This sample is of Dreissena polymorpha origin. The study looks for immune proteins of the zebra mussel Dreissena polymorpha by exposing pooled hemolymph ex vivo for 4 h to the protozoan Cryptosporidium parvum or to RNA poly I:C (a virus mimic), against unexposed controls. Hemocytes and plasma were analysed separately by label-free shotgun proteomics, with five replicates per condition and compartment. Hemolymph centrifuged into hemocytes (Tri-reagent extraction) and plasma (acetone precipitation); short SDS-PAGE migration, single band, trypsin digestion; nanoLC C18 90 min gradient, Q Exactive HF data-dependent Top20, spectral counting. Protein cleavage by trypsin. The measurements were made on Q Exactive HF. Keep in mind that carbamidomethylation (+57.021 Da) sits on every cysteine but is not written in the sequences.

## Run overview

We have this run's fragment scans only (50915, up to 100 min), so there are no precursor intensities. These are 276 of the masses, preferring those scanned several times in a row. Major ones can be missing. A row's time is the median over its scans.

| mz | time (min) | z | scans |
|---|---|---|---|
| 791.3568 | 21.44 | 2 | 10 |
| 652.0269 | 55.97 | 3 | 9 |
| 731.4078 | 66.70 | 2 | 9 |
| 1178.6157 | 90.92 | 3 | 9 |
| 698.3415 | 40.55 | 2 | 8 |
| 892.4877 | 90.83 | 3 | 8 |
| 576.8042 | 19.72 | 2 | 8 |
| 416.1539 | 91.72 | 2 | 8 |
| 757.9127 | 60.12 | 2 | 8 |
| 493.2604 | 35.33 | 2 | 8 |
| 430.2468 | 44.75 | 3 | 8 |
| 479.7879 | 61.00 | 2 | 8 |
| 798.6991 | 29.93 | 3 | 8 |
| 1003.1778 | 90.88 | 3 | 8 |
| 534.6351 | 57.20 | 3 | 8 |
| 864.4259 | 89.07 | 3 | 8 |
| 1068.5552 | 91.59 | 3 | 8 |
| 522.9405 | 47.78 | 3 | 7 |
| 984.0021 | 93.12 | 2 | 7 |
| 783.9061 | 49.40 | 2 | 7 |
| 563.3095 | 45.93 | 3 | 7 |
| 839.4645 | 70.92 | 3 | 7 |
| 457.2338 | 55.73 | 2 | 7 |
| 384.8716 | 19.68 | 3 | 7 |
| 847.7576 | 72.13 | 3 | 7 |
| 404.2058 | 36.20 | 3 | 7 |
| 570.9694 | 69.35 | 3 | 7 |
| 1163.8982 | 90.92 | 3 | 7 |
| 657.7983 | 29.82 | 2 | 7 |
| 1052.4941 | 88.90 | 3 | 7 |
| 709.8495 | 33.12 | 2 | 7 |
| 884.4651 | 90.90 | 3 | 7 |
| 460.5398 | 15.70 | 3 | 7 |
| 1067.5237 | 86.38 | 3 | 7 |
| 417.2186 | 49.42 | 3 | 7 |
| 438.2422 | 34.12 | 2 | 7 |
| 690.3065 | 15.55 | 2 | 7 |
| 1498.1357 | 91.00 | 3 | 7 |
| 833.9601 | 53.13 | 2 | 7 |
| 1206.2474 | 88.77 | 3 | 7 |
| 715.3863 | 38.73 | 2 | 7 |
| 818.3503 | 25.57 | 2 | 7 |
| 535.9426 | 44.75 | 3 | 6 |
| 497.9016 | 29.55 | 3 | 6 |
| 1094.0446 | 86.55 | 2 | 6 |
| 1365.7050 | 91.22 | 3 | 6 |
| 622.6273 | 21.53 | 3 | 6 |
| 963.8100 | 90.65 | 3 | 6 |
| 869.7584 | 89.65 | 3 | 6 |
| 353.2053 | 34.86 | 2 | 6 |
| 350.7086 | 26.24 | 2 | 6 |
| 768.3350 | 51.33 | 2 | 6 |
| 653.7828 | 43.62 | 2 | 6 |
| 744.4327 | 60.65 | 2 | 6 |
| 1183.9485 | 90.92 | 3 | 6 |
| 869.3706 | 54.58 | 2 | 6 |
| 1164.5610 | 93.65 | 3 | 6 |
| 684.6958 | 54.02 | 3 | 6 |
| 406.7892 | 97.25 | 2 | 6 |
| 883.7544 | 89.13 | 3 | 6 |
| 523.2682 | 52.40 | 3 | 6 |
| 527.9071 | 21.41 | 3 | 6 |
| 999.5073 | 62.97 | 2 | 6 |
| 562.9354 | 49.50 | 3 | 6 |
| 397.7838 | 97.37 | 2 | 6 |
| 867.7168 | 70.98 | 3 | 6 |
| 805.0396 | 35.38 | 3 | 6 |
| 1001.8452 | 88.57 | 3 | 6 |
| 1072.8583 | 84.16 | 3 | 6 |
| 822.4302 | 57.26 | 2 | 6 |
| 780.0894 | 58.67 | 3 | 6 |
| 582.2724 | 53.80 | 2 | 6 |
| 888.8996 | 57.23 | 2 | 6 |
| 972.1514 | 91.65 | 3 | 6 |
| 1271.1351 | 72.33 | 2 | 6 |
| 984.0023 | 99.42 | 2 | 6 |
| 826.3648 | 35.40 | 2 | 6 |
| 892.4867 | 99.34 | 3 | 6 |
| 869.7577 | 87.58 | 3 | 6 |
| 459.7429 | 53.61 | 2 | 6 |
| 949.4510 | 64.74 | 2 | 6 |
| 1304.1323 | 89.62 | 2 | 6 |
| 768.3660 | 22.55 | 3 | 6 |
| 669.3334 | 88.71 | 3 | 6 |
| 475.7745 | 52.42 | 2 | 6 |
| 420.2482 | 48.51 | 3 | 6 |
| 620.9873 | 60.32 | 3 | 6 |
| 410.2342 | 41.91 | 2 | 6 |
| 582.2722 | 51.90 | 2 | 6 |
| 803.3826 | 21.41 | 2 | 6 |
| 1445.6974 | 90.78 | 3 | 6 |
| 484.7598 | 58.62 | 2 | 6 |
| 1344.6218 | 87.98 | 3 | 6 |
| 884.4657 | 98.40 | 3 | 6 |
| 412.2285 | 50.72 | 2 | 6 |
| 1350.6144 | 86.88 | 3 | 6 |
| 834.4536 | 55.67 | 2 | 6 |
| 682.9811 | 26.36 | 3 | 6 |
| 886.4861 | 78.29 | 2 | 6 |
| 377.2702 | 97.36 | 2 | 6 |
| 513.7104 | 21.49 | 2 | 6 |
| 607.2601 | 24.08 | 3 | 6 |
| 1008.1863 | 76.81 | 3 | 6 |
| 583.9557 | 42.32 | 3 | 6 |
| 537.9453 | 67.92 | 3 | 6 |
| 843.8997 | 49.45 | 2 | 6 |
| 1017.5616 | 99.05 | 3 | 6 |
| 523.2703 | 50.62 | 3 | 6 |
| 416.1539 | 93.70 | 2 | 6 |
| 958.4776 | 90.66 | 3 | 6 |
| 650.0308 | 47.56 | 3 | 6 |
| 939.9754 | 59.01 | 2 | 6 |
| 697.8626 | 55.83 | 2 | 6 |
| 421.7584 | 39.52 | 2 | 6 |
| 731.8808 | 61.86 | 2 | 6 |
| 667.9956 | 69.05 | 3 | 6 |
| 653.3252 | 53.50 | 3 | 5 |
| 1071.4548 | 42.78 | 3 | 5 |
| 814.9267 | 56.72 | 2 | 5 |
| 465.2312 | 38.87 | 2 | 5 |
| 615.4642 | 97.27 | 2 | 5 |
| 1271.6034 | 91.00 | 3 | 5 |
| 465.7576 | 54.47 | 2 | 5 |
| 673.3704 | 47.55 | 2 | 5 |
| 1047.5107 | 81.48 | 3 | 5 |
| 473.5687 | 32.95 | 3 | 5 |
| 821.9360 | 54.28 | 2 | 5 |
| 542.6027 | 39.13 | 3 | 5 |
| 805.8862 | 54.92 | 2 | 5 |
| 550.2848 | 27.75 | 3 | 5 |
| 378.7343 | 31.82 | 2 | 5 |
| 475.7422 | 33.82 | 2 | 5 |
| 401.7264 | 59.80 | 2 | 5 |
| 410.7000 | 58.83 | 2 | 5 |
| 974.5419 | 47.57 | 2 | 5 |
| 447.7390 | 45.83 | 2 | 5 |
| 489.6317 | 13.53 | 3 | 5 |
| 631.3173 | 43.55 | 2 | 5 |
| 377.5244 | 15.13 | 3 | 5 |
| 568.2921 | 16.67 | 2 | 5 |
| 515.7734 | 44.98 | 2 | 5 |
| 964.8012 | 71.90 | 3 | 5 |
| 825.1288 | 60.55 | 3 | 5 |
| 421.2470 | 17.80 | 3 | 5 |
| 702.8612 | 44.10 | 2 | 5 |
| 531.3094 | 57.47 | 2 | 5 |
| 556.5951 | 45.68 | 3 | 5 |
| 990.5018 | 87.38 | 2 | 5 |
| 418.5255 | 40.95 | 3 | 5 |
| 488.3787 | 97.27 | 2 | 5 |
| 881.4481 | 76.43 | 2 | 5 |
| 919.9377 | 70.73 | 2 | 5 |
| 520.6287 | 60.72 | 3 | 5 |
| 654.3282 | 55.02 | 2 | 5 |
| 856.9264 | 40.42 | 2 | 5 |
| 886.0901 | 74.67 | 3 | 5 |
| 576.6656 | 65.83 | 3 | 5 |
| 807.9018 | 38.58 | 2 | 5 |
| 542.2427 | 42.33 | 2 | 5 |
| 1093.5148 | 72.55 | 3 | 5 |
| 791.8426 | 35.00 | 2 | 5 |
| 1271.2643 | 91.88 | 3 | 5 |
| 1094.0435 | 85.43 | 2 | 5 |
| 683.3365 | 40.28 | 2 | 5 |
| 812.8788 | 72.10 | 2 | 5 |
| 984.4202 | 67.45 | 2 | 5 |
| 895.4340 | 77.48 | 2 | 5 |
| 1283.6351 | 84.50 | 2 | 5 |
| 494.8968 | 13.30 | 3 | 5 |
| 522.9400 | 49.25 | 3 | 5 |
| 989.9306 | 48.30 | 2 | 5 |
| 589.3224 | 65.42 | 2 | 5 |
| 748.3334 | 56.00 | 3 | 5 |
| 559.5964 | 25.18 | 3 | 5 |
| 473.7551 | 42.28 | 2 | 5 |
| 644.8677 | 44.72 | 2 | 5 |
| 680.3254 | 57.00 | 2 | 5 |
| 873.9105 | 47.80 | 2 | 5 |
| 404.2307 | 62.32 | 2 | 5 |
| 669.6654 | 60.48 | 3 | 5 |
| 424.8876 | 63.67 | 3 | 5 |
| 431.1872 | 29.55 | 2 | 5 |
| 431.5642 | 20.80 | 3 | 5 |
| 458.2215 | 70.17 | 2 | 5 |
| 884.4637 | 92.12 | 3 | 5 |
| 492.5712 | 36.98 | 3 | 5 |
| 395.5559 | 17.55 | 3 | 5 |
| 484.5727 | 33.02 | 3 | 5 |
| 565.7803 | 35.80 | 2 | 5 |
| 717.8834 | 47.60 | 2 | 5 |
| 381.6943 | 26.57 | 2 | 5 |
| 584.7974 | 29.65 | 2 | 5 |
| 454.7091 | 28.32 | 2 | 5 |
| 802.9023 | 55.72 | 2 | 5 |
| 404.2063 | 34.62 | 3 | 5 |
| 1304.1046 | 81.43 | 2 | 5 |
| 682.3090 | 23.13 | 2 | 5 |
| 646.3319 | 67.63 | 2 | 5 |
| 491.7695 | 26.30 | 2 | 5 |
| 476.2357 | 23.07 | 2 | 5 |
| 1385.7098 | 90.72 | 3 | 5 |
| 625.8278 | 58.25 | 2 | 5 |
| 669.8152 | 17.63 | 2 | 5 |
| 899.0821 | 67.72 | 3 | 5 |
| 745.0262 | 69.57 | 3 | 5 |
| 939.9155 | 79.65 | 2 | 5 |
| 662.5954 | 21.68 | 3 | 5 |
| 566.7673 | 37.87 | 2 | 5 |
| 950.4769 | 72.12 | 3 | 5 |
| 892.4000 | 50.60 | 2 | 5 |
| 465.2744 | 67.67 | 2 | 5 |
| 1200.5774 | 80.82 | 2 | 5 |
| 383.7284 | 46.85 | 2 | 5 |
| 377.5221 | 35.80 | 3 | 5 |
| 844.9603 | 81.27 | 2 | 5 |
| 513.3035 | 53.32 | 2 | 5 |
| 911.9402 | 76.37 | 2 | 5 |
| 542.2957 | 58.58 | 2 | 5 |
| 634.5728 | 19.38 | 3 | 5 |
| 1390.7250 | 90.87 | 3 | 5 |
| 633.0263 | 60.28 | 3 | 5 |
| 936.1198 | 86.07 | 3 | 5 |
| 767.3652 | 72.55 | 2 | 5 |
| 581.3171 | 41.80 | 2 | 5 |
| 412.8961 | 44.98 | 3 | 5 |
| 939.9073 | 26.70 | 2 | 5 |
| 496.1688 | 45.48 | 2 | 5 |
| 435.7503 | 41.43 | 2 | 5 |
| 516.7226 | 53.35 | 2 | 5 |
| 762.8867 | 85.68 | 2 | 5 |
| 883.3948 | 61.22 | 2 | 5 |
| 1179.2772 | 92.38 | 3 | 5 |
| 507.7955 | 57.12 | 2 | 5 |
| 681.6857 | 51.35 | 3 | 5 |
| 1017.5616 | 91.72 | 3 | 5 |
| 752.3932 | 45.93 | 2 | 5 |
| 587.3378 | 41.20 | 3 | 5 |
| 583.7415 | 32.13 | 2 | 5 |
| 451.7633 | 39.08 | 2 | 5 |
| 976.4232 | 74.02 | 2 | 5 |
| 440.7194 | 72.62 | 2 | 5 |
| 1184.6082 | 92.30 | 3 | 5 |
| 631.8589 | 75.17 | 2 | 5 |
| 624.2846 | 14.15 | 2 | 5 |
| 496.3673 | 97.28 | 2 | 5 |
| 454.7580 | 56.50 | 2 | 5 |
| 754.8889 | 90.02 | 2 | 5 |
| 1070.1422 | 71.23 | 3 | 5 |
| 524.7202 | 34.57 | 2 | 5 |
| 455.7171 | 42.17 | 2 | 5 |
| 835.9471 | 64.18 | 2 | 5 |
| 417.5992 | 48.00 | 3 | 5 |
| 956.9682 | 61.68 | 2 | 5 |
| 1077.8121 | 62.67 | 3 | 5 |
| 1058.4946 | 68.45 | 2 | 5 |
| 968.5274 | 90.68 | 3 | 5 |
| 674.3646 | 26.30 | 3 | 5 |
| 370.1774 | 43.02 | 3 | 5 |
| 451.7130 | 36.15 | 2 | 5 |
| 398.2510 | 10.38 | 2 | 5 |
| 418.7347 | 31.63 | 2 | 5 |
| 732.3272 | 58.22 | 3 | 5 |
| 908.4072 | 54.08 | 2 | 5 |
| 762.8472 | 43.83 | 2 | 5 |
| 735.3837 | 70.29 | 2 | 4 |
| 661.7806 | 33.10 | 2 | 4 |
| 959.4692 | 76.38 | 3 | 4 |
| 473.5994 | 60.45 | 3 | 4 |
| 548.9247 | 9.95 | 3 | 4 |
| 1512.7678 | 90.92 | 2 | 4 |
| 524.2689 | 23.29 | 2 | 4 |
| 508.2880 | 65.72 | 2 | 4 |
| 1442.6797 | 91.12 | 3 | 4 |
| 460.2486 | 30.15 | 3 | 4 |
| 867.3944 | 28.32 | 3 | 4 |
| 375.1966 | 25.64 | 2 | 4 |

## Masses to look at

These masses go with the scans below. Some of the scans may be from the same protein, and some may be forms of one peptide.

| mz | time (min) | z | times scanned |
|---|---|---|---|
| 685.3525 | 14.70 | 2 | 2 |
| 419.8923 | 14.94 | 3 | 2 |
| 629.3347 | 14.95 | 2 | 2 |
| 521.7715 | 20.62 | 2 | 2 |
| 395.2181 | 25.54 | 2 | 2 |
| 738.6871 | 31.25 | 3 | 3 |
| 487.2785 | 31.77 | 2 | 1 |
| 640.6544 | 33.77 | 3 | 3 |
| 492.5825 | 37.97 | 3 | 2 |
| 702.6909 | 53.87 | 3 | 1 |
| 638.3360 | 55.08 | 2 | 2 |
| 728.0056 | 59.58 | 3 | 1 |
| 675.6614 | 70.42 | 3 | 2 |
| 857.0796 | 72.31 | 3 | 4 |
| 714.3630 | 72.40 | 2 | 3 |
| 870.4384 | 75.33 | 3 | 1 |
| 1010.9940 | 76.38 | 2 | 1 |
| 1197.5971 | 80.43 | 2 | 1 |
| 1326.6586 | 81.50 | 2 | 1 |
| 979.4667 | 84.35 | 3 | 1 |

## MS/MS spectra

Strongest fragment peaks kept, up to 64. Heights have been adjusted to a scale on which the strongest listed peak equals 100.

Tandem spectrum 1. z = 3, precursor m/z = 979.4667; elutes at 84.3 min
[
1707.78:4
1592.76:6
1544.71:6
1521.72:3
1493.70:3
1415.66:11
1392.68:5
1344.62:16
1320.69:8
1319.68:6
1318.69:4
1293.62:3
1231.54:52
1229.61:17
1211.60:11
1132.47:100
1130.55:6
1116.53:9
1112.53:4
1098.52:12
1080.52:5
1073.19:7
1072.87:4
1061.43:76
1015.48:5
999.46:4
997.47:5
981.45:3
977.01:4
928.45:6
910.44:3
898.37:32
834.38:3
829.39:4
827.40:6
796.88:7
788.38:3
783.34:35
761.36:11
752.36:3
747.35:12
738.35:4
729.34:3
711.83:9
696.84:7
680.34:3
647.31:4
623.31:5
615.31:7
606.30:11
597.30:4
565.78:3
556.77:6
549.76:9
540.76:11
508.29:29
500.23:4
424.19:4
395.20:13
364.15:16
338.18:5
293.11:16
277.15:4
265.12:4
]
Peaks accounted for:
y2	338.18
y3	395.20
y4	508.29
y5	623.31
y6	783.34
y7	898.37
y8	1061.43
y9	1132.47
y10	1231.54
y11	1344.62
y12	1415.66
y13	1544.71
y14	1707.78
b7	680.34
b8	827.40
b9	928.45
b10	1015.48
b11	1116.53
b12	1229.61
b12^2	615.31
b13	1392.68
b13^2	696.84
b14	1521.72
b14^2	761.36
b15	1592.76
b15^2	796.88
b9-18	910.44
b10-18	997.47
b11-18	1098.52
b11-18^2	549.76
b12-18	1211.60
b12-18^2	606.30
b14-18^2	752.36
internal YE-28	265.12
internal LY	277.15
internal YE	293.11
internal YEA	364.15
Candidate sequences:
1. VPHASSTFTSTLYEALVAYDCDLGYR - 0.99
Protein: Sushi, von Willebrand factor type A, EGF and pentraxin domain-containing protein 1 (DPMN_082738, A0A9D3Y9T2)

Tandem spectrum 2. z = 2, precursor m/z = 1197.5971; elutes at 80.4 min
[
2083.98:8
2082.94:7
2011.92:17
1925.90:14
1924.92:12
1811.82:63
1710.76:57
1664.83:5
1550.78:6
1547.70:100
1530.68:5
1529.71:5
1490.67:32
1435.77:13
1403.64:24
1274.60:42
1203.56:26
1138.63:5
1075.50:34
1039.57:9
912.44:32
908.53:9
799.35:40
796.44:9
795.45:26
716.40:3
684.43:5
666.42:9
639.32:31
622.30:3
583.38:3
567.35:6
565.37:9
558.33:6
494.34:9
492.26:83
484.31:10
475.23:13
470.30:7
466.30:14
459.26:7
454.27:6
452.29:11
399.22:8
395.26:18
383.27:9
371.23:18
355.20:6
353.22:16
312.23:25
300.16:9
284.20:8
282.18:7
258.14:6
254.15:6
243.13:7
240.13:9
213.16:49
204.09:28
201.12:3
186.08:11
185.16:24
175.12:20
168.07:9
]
Peaks accounted for:
y1	175.12
y4	492.26
y5	639.32
y6	799.35
y7	912.44
y8	1075.50
y9	1203.56
y10	1274.60
y11	1403.64
y12	1490.67
y13	1547.70
y14	1710.76
y15	1811.82
y17	2011.92
y18	2082.94
b2	213.16
b3	312.23
b4	383.27
b5	470.30
b6	583.38
b7	684.43
y4-17	475.23
y5-17	622.30
b5-18	452.29
b6-18	565.37
b7-18	666.42
a2	185.16
internal SL	201.12
internal VAS-18	240.13
internal VAS	258.14
internal LVA	284.20
internal LVAS	371.23
Candidate sequences:
1. VLVASLTYGSEAQYLCFPGYR - 0.99
Protein: Sushi, von Willebrand factor type A, EGF and pentraxin domain-containing protein 1 (DPMN_082738, A0A9D3Y9T2)

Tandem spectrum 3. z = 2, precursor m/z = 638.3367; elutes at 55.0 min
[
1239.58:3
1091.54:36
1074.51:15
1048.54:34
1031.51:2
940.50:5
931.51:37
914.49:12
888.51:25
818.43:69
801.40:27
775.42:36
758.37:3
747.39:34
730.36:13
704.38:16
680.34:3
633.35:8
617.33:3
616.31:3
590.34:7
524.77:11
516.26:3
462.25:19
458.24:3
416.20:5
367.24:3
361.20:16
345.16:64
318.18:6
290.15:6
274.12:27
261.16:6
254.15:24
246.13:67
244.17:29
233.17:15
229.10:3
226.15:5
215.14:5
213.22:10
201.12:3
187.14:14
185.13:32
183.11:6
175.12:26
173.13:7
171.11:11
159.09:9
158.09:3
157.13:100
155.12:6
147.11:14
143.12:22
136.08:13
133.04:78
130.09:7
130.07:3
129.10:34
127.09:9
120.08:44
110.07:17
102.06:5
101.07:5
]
Peaks accounted for:
y1	175.12
y2	361.20
y3	462.25
y4	633.35
y5	747.39
y6	818.43
y7	931.51
y8	1091.54
b2	185.13
b3	345.16
b4	458.24
y1-17	158.09
y4-17	616.31
y5-17	730.36
y6-17	801.40
y7-17	914.49
y8-17	1074.51
a2	157.13
internal IC-28	246.13
internal IC	274.12
imm. C(cam)	133.04
imm. W	159.09
Candidate sequences:
1. AICLANK(+43.01)TWR - 0.90
Protein: Sushi, von Willebrand factor type A, EGF and pentraxin domain-containing protein 1 (DPMN_082738, A0A9D3Y9T2)

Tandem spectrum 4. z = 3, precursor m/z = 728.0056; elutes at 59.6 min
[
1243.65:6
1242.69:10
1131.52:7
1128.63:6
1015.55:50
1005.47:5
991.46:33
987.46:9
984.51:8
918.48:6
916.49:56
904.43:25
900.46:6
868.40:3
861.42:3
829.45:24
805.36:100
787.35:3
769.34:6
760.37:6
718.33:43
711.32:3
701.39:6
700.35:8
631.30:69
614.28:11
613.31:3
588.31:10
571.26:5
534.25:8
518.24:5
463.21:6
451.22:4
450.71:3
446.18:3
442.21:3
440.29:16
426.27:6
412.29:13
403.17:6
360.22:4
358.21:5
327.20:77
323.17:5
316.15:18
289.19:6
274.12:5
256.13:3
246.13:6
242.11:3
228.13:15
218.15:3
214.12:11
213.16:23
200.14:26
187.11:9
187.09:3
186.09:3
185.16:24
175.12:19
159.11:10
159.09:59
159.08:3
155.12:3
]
Peaks accounted for:
y1	175.12
y3	463.21
y4	534.25
y5	631.30
y5^2	316.15
y6	718.33
y7	805.36
y8	904.43
y9	991.46
b3	358.21
b4	518.24
b6	760.37
b7	861.42
b9	1005.47
y3-17	446.18
y5-17	614.28
y7-18	787.35
b2-17	242.11
b8-18^2	450.71
b9-18	987.46
internal TG	159.08
internal SV-28	159.11
internal SV	187.11
internal CL-28	246.13
internal SPA	256.13
internal CL	274.12
internal CLE	403.17
imm. W	159.09
Candidate sequences:
1. K(+43.01)SVCLETGSWSVSSPACQR - 0.75
2. (+43.01)-KSVCLETGSWSVSSPACQR - 0.15
The fragments leave the site open.
Protein: Sushi, von Willebrand factor type A, EGF and pentraxin domain-containing protein 1 (DPMN_082738, A0A9D3Y9T2)

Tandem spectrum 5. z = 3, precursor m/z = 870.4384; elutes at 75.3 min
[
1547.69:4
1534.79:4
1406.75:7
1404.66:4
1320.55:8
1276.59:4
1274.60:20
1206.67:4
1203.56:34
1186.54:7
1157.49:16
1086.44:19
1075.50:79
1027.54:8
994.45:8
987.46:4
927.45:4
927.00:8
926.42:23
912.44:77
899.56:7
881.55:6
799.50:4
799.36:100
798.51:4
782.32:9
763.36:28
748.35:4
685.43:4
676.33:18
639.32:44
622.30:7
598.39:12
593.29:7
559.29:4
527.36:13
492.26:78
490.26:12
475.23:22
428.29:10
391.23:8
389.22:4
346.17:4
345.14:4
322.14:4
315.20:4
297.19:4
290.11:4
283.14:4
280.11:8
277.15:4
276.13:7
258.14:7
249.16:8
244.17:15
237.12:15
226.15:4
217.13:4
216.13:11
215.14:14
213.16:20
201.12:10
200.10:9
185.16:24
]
Relative to scan 2, this peptide measures about 215.11 Da heavier. Shared peaks include that scan's y4, y5, y6, y7, y8, y9, y10 and y13. Moved by the same mass: scan 2's b4 to 598.39 (b6 here), b5 to 685.43 (b7 here), b6 to 798.51 (b8 here), b7 to 899.56 (b9 here).
Peaks accounted for:
y4	492.26
y5	639.32
y6	799.36
y7	912.44
y8	1075.50
y9	1203.56
y10	1274.60
y13	1547.69
b2	216.13
b3	315.20
b4	428.29
b5	527.36
b6	598.39
b7	685.43
b8	798.51
b9	899.56
b12	1206.67
b14	1406.75
y4-17	475.23
y5-17	622.30
y9-17	1186.54
b3-18	297.19
b9-18	881.55
internal AQ	200.10
internal SL	201.12
internal LT	215.14
internal YL-28	249.16
internal VAS	258.14
internal YL	277.15
internal TYG	322.14
internal GSEA	345.14
Candidate sequences:
1. SKVLVASLTYGSEAQYLCFPGYR - 0.99
Protein: Sushi, von Willebrand factor type A, EGF and pentraxin domain-containing protein 1 (DPMN_082738, A0A9D3Y9T2)
Looks chimeric with: VIYADGEYTMFYACYSGETNQK/3 at m/z 870.71, with b2 213.16, y3 389.22, y4 490.26, y6 676.33, b7 748.35, y7 763.36, y8 926.42, y10 1157.49, y11 1320.55

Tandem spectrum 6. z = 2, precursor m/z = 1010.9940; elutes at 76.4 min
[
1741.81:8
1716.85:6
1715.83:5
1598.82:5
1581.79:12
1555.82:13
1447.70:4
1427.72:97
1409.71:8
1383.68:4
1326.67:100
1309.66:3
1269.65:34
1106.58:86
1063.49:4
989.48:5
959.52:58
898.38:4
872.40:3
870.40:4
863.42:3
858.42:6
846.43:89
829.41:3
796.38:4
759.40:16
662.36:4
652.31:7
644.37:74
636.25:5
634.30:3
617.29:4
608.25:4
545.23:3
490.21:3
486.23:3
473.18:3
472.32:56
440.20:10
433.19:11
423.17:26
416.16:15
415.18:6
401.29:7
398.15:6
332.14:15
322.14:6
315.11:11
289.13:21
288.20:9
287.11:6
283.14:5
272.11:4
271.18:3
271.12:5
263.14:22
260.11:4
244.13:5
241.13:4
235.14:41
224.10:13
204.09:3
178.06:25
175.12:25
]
Peaks accounted for:
y1	175.12
y2	288.20
y3	401.29
y4	472.32
y6	644.37
y7	759.40
y8	846.43
y9	959.52
y10	1106.58
y11	1269.65
y12	1326.67
y13	1427.72
y14	1598.82
b2	263.14
b3	423.17
y2-17	271.18
y8-17	829.41
y13-18	1409.71
y14-17	1581.79
b7-17	898.38
a2	235.14
internal VC	260.11
internal TGY	322.14
internal CK(+43.01)T-18	415.18
internal CK(+43.01)T	433.19
internal CK(+43.01)TG	490.21
Candidate sequences:
1. YVCK(+43.01)TGYFISDGDALLR - 0.90
Protein: Sushi, von Willebrand factor type A, EGF and pentraxin domain-containing protein 1 (DPMN_082738, A0A9D3Y9T2)

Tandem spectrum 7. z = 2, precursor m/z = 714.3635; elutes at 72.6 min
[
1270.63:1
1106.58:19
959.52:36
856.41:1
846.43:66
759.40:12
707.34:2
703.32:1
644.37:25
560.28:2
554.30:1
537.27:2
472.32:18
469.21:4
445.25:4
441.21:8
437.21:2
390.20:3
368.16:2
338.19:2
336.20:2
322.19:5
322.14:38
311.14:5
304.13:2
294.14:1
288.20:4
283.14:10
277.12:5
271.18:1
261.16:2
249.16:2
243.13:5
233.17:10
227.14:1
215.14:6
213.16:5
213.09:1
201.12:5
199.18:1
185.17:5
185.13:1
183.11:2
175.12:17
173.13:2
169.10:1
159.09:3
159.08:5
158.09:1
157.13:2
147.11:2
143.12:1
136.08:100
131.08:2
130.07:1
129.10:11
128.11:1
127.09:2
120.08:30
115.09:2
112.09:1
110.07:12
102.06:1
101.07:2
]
Against scan 6, the neutral mass is about 593.26 Da lighter. Recurring here: that scan's y1, y2, y4, y6, y7, y8, y9 and y10.
Peaks accounted for:
y1	175.12
y2	288.20
y4	472.32
y6	644.37
y7	759.40
y8	846.43
y9	959.52
y10	1106.58
b2	159.08
b3	322.14
b4	469.21
y1-17	158.09
y2-17	271.18
b3-18	304.13
a2	131.08
a3	294.14
a4	441.21
internal AL-28	157.13
internal IS-28	173.13
internal IS-18	183.11
internal AL	185.13
internal IS	201.12
internal FI-28	233.17
internal FI	261.16
internal YF-28	283.14
internal YF	311.14
internal GYF	368.16
imm. R-17	112.09
imm. F	120.08
imm. Y	136.08
Candidate sequences:
1. TGYFISDGDALLR - 0.99
Protein: Sushi, von Willebrand factor type A, EGF and pentraxin domain-containing protein 1 (DPMN_082738, A0A9D3Y9T2)

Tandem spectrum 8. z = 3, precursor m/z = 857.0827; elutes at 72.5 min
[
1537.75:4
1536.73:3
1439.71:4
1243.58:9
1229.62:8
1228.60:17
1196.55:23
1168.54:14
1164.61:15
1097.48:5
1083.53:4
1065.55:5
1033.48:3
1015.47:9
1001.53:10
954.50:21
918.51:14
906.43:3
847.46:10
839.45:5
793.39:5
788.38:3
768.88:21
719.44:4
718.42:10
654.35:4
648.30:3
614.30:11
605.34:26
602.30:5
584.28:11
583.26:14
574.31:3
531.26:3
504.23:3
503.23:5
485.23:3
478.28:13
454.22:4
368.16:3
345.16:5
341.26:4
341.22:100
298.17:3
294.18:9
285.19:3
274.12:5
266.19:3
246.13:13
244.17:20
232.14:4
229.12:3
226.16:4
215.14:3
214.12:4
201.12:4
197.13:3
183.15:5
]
Peaks accounted for:
y2	244.17
y3	341.22
y9	954.50
y10	1083.53
y11	1243.58
y13	1439.71
y14	1536.73
y14^2	768.88
b2	274.12
b3	345.16
b5	503.23
b6	602.30
b7	788.38
b10	1033.48
y2-18	226.16
y8-18	839.45
y10-18	1065.55
b6-18	584.28
b10-18	1015.47
a2	246.13
internal PV	197.13
internal IS	201.12
internal PPV	294.18
internal PIS	298.17
internal PPVCE	583.26
internal PISCGV	614.30
Candidate sequences:
1. CLATGVWSGTPPVCEPISCGVPPK - 0.99
Protein: Sushi, von Willebrand factor type A, EGF and pentraxin domain-containing protein 1 (DPMN_082738, A0A9D3Y9T2)

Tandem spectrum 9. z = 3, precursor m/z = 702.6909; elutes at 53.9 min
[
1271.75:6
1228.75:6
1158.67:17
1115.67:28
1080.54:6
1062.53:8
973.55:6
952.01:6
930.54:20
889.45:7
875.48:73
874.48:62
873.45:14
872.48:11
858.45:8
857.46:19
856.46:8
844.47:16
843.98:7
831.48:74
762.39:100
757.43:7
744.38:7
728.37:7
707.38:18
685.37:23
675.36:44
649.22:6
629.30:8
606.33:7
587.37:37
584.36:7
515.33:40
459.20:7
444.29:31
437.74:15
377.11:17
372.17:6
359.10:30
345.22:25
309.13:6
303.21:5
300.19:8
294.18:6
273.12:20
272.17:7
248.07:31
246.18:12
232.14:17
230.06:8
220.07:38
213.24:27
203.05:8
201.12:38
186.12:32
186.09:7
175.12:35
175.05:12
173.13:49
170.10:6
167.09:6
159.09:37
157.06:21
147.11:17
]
Peaks accounted for:
y1	147.11
y2	246.18
y5	606.33
y7	874.48
y7^2	437.74
y8	973.55
y10	1158.67
y11	1271.75
b2	248.07
b3	377.11
b6	649.22
y7-18	856.46
b2-18	230.06
b3-18	359.10
a2	220.07
internal SGQ	273.12
internal SLV	300.19
internal GQW	372.17
internal SGQW	459.20
internal PK(+43.01)CSL	629.30
internal PK(+43.01)CSLV	728.37
imm. W	159.09
Candidate sequences:
1. CSESGQWIGKVPK(+43.01)CSLVK - 0.85
Protein: Sushi, von Willebrand factor type A, EGF and pentraxin domain-containing protein 1 (DPMN_082738, A0A9D3Y9T2)

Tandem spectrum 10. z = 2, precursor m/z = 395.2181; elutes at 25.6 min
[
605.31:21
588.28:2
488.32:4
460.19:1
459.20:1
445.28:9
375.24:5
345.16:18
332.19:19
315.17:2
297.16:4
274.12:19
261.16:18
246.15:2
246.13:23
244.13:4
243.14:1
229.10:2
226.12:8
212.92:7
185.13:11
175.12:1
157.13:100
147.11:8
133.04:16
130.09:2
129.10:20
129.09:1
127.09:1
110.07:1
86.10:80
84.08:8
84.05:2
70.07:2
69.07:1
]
Against scan 3, this peptide measures about 486.24 Da lighter. Shared peaks include scan 3's b2 and b3. Shifted by that mass: scan 3's y4 to 147.11 (y1 here), y5 to 261.16 (y2 here), y6 to 332.19 (y3 here), y7 to 445.28 (y4 here), y8 to 605.31 (y5 here).
Peaks accounted for:
y1	147.11
y2	261.16
y3	332.19
y4	445.28
y5	605.31
b2	185.13
b3	345.16
y1-18	129.10
y1-17	130.09
y2-18	243.14
y2-17	244.13
y3-17	315.17
y5-17	588.28
a2	157.13
internal IC-28	246.13
internal IC	274.12
internal CLAN	459.20
imm. K-17	84.08
imm. L/I	86.10
imm. C(cam)	133.04
Candidate sequences:
1. AICLANK - 0.99
Protein: Sushi, von Willebrand factor type A, EGF and pentraxin domain-containing protein 1 (DPMN_082738, A0A9D3Y9T2)

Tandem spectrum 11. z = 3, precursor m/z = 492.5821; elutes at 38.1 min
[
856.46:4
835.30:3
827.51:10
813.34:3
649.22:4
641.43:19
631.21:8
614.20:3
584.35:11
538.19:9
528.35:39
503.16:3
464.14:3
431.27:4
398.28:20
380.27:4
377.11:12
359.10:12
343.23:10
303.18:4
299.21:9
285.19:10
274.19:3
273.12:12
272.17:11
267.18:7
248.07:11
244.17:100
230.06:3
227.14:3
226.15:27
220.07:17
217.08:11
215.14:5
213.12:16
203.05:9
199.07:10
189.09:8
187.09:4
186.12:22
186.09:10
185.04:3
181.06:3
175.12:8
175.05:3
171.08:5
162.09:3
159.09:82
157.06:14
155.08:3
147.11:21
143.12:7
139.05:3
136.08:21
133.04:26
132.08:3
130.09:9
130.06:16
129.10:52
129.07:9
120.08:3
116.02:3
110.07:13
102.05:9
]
Against scan 9, this peptide measures about 630.33 Da lighter. The peaks in common include scan 9's b2, b3, b6 and y1. Shifted by that mass: that scan's y8 to 343.23 (y3 here), y10 to 528.35 (y5 here), y11 to 641.43 (y6 here).
Peaks accounted for:
y1	147.11
y2	244.17
y3	343.23
y5	528.35
y6	641.43
y7	827.51
b2	248.07
b3	377.11
b6	649.22
b7	835.30
y1-18	129.10
y1-17	130.09
y2-18	226.15
y2-17	227.14
b2-18	230.06
b3-18	359.10
b5-18	503.16
b6-18	631.21
a1	133.04
a2	220.07
internal GQ	186.09
internal GK	186.12
internal SE-28	189.09
internal SE-18	199.07
internal SE	217.08
internal SGQ	273.12
internal GKV	285.19
internal IGK	299.21
internal IGKV	398.28
imm. E	102.05
imm. W	159.09
Candidate sequences:
1. CSESGQWIGKVPK - 0.99
Protein: Sushi, von Willebrand factor type A, EGF and pentraxin domain-containing protein 1 (DPMN_082738, A0A9D3Y9T2)

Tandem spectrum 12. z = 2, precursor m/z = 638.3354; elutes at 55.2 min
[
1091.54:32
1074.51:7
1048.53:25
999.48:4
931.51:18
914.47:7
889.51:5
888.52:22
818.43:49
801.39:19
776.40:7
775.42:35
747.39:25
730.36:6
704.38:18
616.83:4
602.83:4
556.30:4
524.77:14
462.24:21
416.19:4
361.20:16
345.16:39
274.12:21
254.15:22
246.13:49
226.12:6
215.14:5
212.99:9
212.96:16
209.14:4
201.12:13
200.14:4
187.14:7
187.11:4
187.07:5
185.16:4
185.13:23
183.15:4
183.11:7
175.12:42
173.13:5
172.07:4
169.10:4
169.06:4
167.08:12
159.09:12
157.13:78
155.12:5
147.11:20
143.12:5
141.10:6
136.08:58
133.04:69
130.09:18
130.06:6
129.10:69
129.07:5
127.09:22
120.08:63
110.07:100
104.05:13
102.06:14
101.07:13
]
Same precursor as scan 3 and at about the same time. Recurring here: scan 3's b3, y1, y2, y3, y5, y6, y7 and y8.
Peaks accounted for:
y1	175.12
y2	361.20
y3	462.24
y5	747.39
y6	818.43
y7	931.51
y8	1091.54
b2	185.13
b3	345.16
y5-17	730.36
y6-17	801.39
y7-17	914.47
y8-17	1074.51
a2	157.13
imm. C(cam)	133.04
imm. W	159.09
Candidate sequences:
1. AICLANK(+43.01)TWR - 0.90
Protein: Sushi, von Willebrand factor type A, EGF and pentraxin domain-containing protein 1 (DPMN_082738, A0A9D3Y9T2)

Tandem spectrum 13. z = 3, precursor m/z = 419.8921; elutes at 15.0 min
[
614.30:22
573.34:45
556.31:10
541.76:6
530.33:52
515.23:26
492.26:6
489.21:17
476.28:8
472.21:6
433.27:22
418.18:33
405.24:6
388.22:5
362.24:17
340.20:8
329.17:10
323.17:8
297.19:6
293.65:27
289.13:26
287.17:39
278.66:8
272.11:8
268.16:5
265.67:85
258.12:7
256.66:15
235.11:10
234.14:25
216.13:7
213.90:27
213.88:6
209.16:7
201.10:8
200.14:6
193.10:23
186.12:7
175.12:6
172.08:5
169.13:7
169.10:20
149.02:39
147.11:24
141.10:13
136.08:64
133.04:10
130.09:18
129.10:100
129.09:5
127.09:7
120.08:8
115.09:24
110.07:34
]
Peaks accounted for:
y1	147.11
y2	234.14
y3	405.24
y4	476.28
y5	573.34
y5^2	287.17
b2	289.13
b3	418.18
b4	515.23
b4^2	258.12
b5	614.30
y1-18	129.10
y1-17	130.09
y2-18	216.13
y3-17	388.22
y5-17	556.31
y5-17^2	278.66
b2-17	272.11
a1	133.04
internal PVA	268.16
internal PAK(+43.01)	340.20
Candidate sequences:
1. CKEPVAPAK(+43.01)SK - 0.90
Protein: Sushi, von Willebrand factor type A, EGF and pentraxin domain-containing protein 1 (DPMN_082738, A0A9D3Y9T2)

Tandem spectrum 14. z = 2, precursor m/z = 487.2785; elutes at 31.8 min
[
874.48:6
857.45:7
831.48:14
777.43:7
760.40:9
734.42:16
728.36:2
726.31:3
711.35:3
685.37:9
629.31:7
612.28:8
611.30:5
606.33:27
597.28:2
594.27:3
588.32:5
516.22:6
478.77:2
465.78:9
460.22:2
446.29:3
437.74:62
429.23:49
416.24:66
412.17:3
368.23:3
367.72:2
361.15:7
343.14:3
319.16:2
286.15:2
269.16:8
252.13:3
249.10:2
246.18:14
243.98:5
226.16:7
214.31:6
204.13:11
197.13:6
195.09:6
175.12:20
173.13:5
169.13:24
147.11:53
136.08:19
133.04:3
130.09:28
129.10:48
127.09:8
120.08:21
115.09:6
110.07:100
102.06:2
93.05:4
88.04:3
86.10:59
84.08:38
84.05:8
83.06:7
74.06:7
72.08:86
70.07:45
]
Compared with scan 9, this peptide measures about 1132.51 Da lighter. Recurring here: scan 9's y1, y2, y5, y7 and y7^2.
Peaks accounted for:
y1	147.11
y2	246.18
y4	446.29
y5	606.33
y6	777.43
y7	874.48
y7^2	437.74
b2	197.13
b3	368.23
b6	728.36
y1-18	129.10
y1-17	130.09
y5-18	588.32
y6-17	760.40
y7-17	857.45
y7-17^2	429.23
b5-18	597.28
b6-17	711.35
a2	169.13
p-17^2	478.77
internal PK(+43.01)	269.16
internal CSL-18	343.14
internal CSL	361.15
internal CSLV	460.22
internal PK(+43.01)CS	516.22
internal PK(+43.01)CSL	629.31
imm. P	70.07
imm. V	72.08
imm. K-17	84.08
imm. L/I	86.10
imm. C(cam)	133.04
Candidate sequences:
1. VPK(+43.01)CSLVK - 0.85
Protein: Sushi, von Willebrand factor type A, EGF and pentraxin domain-containing protein 1 (DPMN_082738, A0A9D3Y9T2)

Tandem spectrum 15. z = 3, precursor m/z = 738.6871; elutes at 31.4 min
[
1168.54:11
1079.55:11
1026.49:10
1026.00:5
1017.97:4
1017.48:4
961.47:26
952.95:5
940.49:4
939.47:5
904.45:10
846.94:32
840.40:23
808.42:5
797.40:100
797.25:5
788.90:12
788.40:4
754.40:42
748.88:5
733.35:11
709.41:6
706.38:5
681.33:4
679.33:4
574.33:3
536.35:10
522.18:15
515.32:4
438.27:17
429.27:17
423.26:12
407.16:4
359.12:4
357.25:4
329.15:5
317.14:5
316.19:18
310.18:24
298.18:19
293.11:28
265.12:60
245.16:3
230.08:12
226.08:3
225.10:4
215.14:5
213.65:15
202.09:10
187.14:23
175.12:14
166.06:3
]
Peaks accounted for:
y4	438.27
y6	754.40
y12^2	748.88
y13^2	797.40
y14^2	846.94
y15^2	904.45
y16^2	961.47
y17^2	1026.00
b2	293.11
b3	407.16
b4	522.18
y13-18^2	788.40
y13-17^2	788.90
y17-17^2	1017.48
a2	265.12
internal ND	230.08
internal VPT	298.18
internal CR	317.14
internal NDV	329.15
internal END	359.12
y17^2 iso1	1026.49
Candidate sequences:
1. YENDVPTCRPIDCRPPPK - 0.99
Protein: Sushi, von Willebrand factor type A, EGF and pentraxin domain-containing protein 1 (DPMN_082738, A0A9D3Y9T2)

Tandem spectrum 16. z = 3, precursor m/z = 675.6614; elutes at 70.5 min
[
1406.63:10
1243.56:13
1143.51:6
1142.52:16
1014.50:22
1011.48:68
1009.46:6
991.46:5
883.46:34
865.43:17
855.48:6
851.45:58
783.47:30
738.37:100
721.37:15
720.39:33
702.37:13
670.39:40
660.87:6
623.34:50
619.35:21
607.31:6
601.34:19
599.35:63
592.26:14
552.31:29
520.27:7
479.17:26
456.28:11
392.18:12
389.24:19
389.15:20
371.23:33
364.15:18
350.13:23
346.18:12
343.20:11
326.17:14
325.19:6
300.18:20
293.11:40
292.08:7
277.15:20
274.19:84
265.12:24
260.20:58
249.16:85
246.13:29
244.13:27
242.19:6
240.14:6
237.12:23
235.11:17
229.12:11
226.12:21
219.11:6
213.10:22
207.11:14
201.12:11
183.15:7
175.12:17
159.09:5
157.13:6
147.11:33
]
Peaks accounted for:
y1	147.11
y2	260.20
y3	389.24
y4	552.31
y5	623.34
y6	738.37
y7	851.45
y8	1011.48
y9	1142.52
y11	1406.63
b2	277.15
b3	392.18
b4	520.27
b5	619.35
b6	720.39
b7	883.46
b8	1014.50
y2-18	242.19
y3-18	371.23
b5-18	601.34
b6-18	702.37
b7-18	865.43
a2	249.16
internal VT	201.12
internal AY-28	207.11
internal LD	229.12
internal AY	235.11
internal TY-28	237.12
internal DK	244.13
internal TY	265.12
internal MC	292.08
internal YE	293.11
internal DKV	343.20
internal DAY	350.13
internal AYE	364.15
internal CLD	389.15
internal LDKV	456.28
internal DAYE	479.17
Candidate sequences:
1. YLDKVTYMCLDAYELK - 0.99
Protein: Sushi, von Willebrand factor type A, EGF and pentraxin domain-containing protein 1 (DPMN_082738, A0A9D3Y9T2)

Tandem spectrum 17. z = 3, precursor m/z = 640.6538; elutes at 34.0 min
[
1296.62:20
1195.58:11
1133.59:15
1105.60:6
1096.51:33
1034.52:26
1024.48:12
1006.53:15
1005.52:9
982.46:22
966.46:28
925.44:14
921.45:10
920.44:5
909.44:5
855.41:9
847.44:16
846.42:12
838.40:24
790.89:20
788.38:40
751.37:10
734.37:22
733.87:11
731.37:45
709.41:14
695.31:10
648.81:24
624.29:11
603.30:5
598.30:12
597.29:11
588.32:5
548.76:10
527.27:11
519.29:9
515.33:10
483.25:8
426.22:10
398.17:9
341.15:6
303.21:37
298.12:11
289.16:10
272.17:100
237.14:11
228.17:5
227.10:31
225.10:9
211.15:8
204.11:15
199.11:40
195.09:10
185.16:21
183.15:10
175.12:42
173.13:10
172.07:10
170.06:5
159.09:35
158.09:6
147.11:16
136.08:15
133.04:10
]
Peaks accounted for:
y1	175.12
y2	289.16
y3	426.22
y4	527.27
y6	788.38
y7	925.44
y8	982.46
y9	1096.51
y9^2	548.76
y10	1195.58
y10^2	598.30
y11	1296.62
y11^2	648.81
y13^2	733.87
y14^2	790.89
y15^2	855.41
b2	211.15
y1-17	158.09
y5-17	624.29
y15-18^2	846.42
a2	183.15
internal PEN	341.15
internal PENG	398.17
Candidate sequences:
1. IPENGITVNGHFNTHNR - 0.99
Protein: Sushi, von Willebrand factor type A, EGF and pentraxin domain-containing protein 1 (DPMN_082738, A0A9D3Y9T2)

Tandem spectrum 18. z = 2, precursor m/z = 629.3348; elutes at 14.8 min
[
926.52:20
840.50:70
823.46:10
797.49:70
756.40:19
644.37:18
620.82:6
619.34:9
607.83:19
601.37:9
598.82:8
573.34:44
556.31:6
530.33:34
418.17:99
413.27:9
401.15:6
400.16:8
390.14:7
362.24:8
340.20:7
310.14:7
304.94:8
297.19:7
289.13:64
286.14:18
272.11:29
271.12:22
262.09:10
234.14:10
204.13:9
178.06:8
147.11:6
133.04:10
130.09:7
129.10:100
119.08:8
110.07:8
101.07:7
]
The same neutral mass as scan 13, at another charge and at about the same time. Recurring here: that scan's b2, b3, y1, y2 and y5.
Peaks accounted for:
y1	147.11
y2	234.14
y5	573.34
y6	644.37
y8	840.50
b2	289.13
b3	418.17
y1-18	129.10
y1-17	130.09
y5-17	556.31
y8-17	823.46
b2-18	271.12
b2-17	272.11
b3-18	400.16
b3-17	401.15
a1	133.04
p-17^2	620.82
internal PAK(+43.01)	340.20
Candidate sequences:
1. CKEPVAPAK(+43.01)SK - 0.75
Protein: Sushi, von Willebrand factor type A, EGF and pentraxin domain-containing protein 1 (DPMN_082738, A0A9D3Y9T2), if the peptide is right

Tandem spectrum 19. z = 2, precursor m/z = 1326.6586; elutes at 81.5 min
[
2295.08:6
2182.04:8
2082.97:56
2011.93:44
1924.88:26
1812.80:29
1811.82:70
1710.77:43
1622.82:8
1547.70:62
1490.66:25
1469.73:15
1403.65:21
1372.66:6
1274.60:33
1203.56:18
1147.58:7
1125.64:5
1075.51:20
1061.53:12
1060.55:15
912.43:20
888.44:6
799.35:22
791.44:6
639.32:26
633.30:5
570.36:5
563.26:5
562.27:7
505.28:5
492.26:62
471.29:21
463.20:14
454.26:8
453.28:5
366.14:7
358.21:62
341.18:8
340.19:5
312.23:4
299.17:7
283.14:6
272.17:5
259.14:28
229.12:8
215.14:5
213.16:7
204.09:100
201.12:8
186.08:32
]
Against scan 5, this peptide measures about 43.01 Da heavier. The peaks in common include scan 5's y4, y5, y6, y7, y8, y9, y10 and y13. Shifted by that mass: that scan's b2 to 259.14, b3 to 358.21, b4 to 471.29, b5 to 570.36.
Peaks accounted for:
y4	492.26
y5	639.32
y6	799.35
y7	912.43
y8	1075.51
y9	1203.56
y10	1274.60
y11	1403.65
y12	1490.66
y13	1547.70
y14	1710.77
y15	1811.82
y16	1924.88
y17	2011.93
y18	2082.97
y19	2182.04
y20	2295.08
b2	259.14
b3	358.21
b4	471.29
b5	570.36
b3-18	340.19
b3-17	341.18
b4-18	453.28
b4-17	454.26
internal SL	201.12
internal VL	213.16
internal LT	215.14
internal VLV	312.23
Candidate sequences:
1. SK(+43.01)VLVASLTYGSEAQYLCFPGYR - 0.90
Protein: Sushi, von Willebrand factor type A, EGF and pentraxin domain-containing protein 1 (DPMN_082738, A0A9D3Y9T2)

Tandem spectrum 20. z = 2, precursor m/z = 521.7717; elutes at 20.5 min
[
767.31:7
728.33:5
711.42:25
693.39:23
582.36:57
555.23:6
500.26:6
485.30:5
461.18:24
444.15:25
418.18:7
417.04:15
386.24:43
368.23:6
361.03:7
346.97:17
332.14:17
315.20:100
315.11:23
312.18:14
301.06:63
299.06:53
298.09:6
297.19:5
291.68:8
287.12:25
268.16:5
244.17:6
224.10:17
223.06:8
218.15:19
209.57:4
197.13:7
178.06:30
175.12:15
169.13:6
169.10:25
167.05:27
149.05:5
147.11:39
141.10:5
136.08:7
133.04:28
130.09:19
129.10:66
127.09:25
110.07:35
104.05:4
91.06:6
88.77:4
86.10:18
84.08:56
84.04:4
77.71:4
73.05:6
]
Peaks accounted for:
y1	147.11
y2	218.15
y3	315.20
y4	386.24
y5	485.30
y6	582.36
y6^2	291.68
b2	332.14
b3	461.18
b6	728.33
y1-18	129.10
y1-17	130.09
y4-18	368.23
y7-18	693.39
b2-17	315.11
b3-17	444.15
a1	133.04
internal AP-28	141.10
internal AP	169.10
internal PV-28	169.13
internal PV	197.13
internal PVA	268.16
imm. E-18	84.04
imm. K-17	84.08
Candidate sequences:
1. CK(+43.01)EPVAPAK - 0.75
2. (+43.01)-CKEPVAPAK - 0.15
The fragments leave the site open.
Protein: Sushi, von Willebrand factor type A, EGF and pentraxin domain-containing protein 1 (DPMN_082738, A0A9D3Y9T2)

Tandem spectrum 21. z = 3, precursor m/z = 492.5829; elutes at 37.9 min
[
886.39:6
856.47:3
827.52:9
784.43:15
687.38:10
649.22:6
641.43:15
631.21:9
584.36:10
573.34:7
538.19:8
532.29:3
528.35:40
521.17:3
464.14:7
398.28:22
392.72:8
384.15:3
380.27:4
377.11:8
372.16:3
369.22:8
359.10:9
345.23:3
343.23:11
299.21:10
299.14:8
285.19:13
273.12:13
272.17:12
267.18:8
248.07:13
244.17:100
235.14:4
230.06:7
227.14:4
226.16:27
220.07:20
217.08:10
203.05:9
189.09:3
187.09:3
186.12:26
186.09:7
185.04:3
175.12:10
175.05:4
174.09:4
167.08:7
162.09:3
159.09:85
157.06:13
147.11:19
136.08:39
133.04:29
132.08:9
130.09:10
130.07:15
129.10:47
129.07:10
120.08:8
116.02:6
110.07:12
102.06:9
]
The same precursor as scan 11 and at about the same time. Recurring here: that scan's b3, b6, y1, y2, y3, y5, y6 and y7.
Peaks accounted for:
y1	147.11
y2	244.17
y3	343.23
y5	528.35
y6	641.43
y7	827.52
b2	248.07
b3	377.11
b4	464.14
b5	521.17
b6	649.22
y1-18	129.10
y1-17	130.09
y2-18	226.16
y2-17	227.14
b2-18	230.06
b3-18	359.10
b6-18	631.21
a1	133.04
a2	220.07
internal GQ	186.09
internal GK	186.12
internal SE-28	189.09
internal SE	217.08
internal SGQ	273.12
internal GKV	285.19
internal IGK	299.21
internal GQW	372.16
internal IGKV	398.28
imm. E	102.06
imm. W	159.09
Candidate sequences:
1. CSESGQWIGKVPK - 0.99
Protein: Sushi, von Willebrand factor type A, EGF and pentraxin domain-containing protein 1 (DPMN_082738, A0A9D3Y9T2)

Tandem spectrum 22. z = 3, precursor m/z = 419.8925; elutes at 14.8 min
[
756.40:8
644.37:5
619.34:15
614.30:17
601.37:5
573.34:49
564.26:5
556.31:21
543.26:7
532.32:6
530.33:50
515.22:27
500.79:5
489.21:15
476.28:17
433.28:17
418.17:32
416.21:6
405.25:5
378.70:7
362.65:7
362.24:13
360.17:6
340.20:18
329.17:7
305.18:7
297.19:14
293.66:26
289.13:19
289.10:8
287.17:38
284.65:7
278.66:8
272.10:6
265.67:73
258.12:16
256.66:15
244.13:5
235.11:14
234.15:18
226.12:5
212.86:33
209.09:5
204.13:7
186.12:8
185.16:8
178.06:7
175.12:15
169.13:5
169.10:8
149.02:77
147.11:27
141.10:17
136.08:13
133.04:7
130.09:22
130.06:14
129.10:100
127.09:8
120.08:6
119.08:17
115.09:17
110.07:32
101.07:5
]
Same precursor as scan 13 and at about the same time. Recurring here: that scan's b4^2, b5, y1, y2, y3, y4, y5 and y5^2.
Peaks accounted for:
y1	147.11
y2	234.15
y3	405.25
y4	476.28
y5	573.34
y5^2	287.17
y6	644.37
b2	289.13
b3	418.17
b4	515.22
b4^2	258.12
b5	614.30
y1-18	129.10
y1-17	130.09
y5-17	556.31
y5-17^2	278.66
b2-17	272.10
a1	133.04
internal PAK(+43.01)	340.20
Candidate sequences:
1. CKEPVAPAK(+43.01)SK - 0.90
Protein: Sushi, von Willebrand factor type A, EGF and pentraxin domain-containing protein 1 (DPMN_082738, A0A9D3Y9T2)

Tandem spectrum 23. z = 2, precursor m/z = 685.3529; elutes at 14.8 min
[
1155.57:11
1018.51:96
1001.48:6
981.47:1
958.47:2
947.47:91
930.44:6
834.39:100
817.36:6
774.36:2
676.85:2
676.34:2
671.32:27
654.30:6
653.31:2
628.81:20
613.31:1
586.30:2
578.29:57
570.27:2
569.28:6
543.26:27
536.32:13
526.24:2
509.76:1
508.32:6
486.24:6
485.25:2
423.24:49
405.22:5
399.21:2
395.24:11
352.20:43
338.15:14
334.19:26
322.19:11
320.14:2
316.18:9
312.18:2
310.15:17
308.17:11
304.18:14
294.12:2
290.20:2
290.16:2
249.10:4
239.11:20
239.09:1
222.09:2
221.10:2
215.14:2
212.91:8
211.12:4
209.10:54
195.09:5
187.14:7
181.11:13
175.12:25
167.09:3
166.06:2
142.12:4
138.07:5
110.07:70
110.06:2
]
Peaks accounted for:
y1	175.12
y2	312.18
y3	399.21
y4	486.24
y5	543.26
y6	671.32
y7	834.39
y8	947.47
y9	1018.51
y9^2	509.76
y10	1155.57
y10^2	578.29
y11^2	628.81
b2	215.14
b3	352.20
b4	423.24
b5	536.32
y5-17	526.24
y6-18	653.31
y6-17	654.30
y7-17	817.36
y8-17	930.44
y9-17	1001.48
y10-18^2	569.28
b3-18	334.19
b4-18	405.22
a2	187.14
a4	395.24
a5	508.32
p-18^2	676.34
internal HA-28	181.11
internal HA	209.10
internal TH-28	211.12
internal TH-18	221.10
internal TH	239.11
internal THA	310.15
internal HAI	322.19
internal HAIY	485.25
imm. H	110.07
p-18^2 iso1	676.85
Candidate sequences:
1. ITHAIYQGSSHR - 0.99
Protein: Sushi, von Willebrand factor type A, EGF and pentraxin domain-containing protein 1 (DPMN_082738, A0A9D3Y9T2)

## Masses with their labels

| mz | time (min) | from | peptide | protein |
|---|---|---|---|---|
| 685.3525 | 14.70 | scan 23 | ITHAIYQGSSHR | Sushi, von Willebrand factor type A, EGF and pentraxin domain-containing protein 1 (A0A9D3Y9T2) |
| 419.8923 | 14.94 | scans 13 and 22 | CKEPVAPAK(+43.01)SK | Sushi, von Willebrand factor type A, EGF and pentraxin domain-containing protein 1 (A0A9D3Y9T2) |
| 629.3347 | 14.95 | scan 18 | CKEPVAPAK(+43.01)SK (uncertain) | Sushi, von Willebrand factor type A, EGF and pentraxin domain-containing protein 1 (A0A9D3Y9T2), if the peptide is right |
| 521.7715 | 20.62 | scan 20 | CK(+43.01)EPVAPAK (site uncertain) | Sushi, von Willebrand factor type A, EGF and pentraxin domain-containing protein 1 (A0A9D3Y9T2) |
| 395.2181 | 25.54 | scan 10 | AICLANK | Sushi, von Willebrand factor type A, EGF and pentraxin domain-containing protein 1 (A0A9D3Y9T2) |
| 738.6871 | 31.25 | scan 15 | YENDVPTCRPIDCRPPPK | Sushi, von Willebrand factor type A, EGF and pentraxin domain-containing protein 1 (A0A9D3Y9T2) |
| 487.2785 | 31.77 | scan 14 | VPK(+43.01)CSLVK | Sushi, von Willebrand factor type A, EGF and pentraxin domain-containing protein 1 (A0A9D3Y9T2) |
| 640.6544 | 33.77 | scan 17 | IPENGITVNGHFNTHNR | Sushi, von Willebrand factor type A, EGF and pentraxin domain-containing protein 1 (A0A9D3Y9T2) |
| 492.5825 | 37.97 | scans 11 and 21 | CSESGQWIGKVPK | Sushi, von Willebrand factor type A, EGF and pentraxin domain-containing protein 1 (A0A9D3Y9T2) |
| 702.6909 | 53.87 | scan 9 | CSESGQWIGKVPK(+43.01)CSLVK | Sushi, von Willebrand factor type A, EGF and pentraxin domain-containing protein 1 (A0A9D3Y9T2) |
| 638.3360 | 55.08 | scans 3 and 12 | AICLANK(+43.01)TWR | Sushi, von Willebrand factor type A, EGF and pentraxin domain-containing protein 1 (A0A9D3Y9T2) |
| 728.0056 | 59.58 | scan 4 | K(+43.01)SVCLETGSWSVSSPACQR (site uncertain) | Sushi, von Willebrand factor type A, EGF and pentraxin domain-containing protein 1 (A0A9D3Y9T2) |
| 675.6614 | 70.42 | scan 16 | YLDKVTYMCLDAYELK | Sushi, von Willebrand factor type A, EGF and pentraxin domain-containing protein 1 (A0A9D3Y9T2) |
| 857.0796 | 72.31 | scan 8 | CLATGVWSGTPPVCEPISCGVPPK | Sushi, von Willebrand factor type A, EGF and pentraxin domain-containing protein 1 (A0A9D3Y9T2) |
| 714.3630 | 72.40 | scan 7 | TGYFISDGDALLR | Sushi, von Willebrand factor type A, EGF and pentraxin domain-containing protein 1 (A0A9D3Y9T2) |
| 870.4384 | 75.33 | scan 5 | SKVLVASLTYGSEAQYLCFPGYR | Sushi, von Willebrand factor type A, EGF and pentraxin domain-containing protein 1 (A0A9D3Y9T2) |
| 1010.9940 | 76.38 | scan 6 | YVCK(+43.01)TGYFISDGDALLR | Sushi, von Willebrand factor type A, EGF and pentraxin domain-containing protein 1 (A0A9D3Y9T2) |
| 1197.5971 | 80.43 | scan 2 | VLVASLTYGSEAQYLCFPGYR | Sushi, von Willebrand factor type A, EGF and pentraxin domain-containing protein 1 (A0A9D3Y9T2) |
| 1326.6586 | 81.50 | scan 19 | SK(+43.01)VLVASLTYGSEAQYLCFPGYR | Sushi, von Willebrand factor type A, EGF and pentraxin domain-containing protein 1 (A0A9D3Y9T2) |
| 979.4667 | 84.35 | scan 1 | VPHASSTFTSTLYEALVAYDCDLGYR | Sushi, von Willebrand factor type A, EGF and pentraxin domain-containing protein 1 (A0A9D3Y9T2) |

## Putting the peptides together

- Scans 1, 2, 3, 4, 5, 6, 7, 8, 9, 10, 11, 12, 13, 14, 15, 16, 17, 19, 20, 21, 22 and 23: 18 peptides of Sushi, von Willebrand factor type A, EGF and pentraxin domain-containing protein 1 (DPMN_082738, A0A9D3Y9T2). These scans cover residues 2991-3057, 3125-3176, 3240-3293, 3357-3375 and 3383-3399 of its 3661 residues. Scan 18 may belong here too.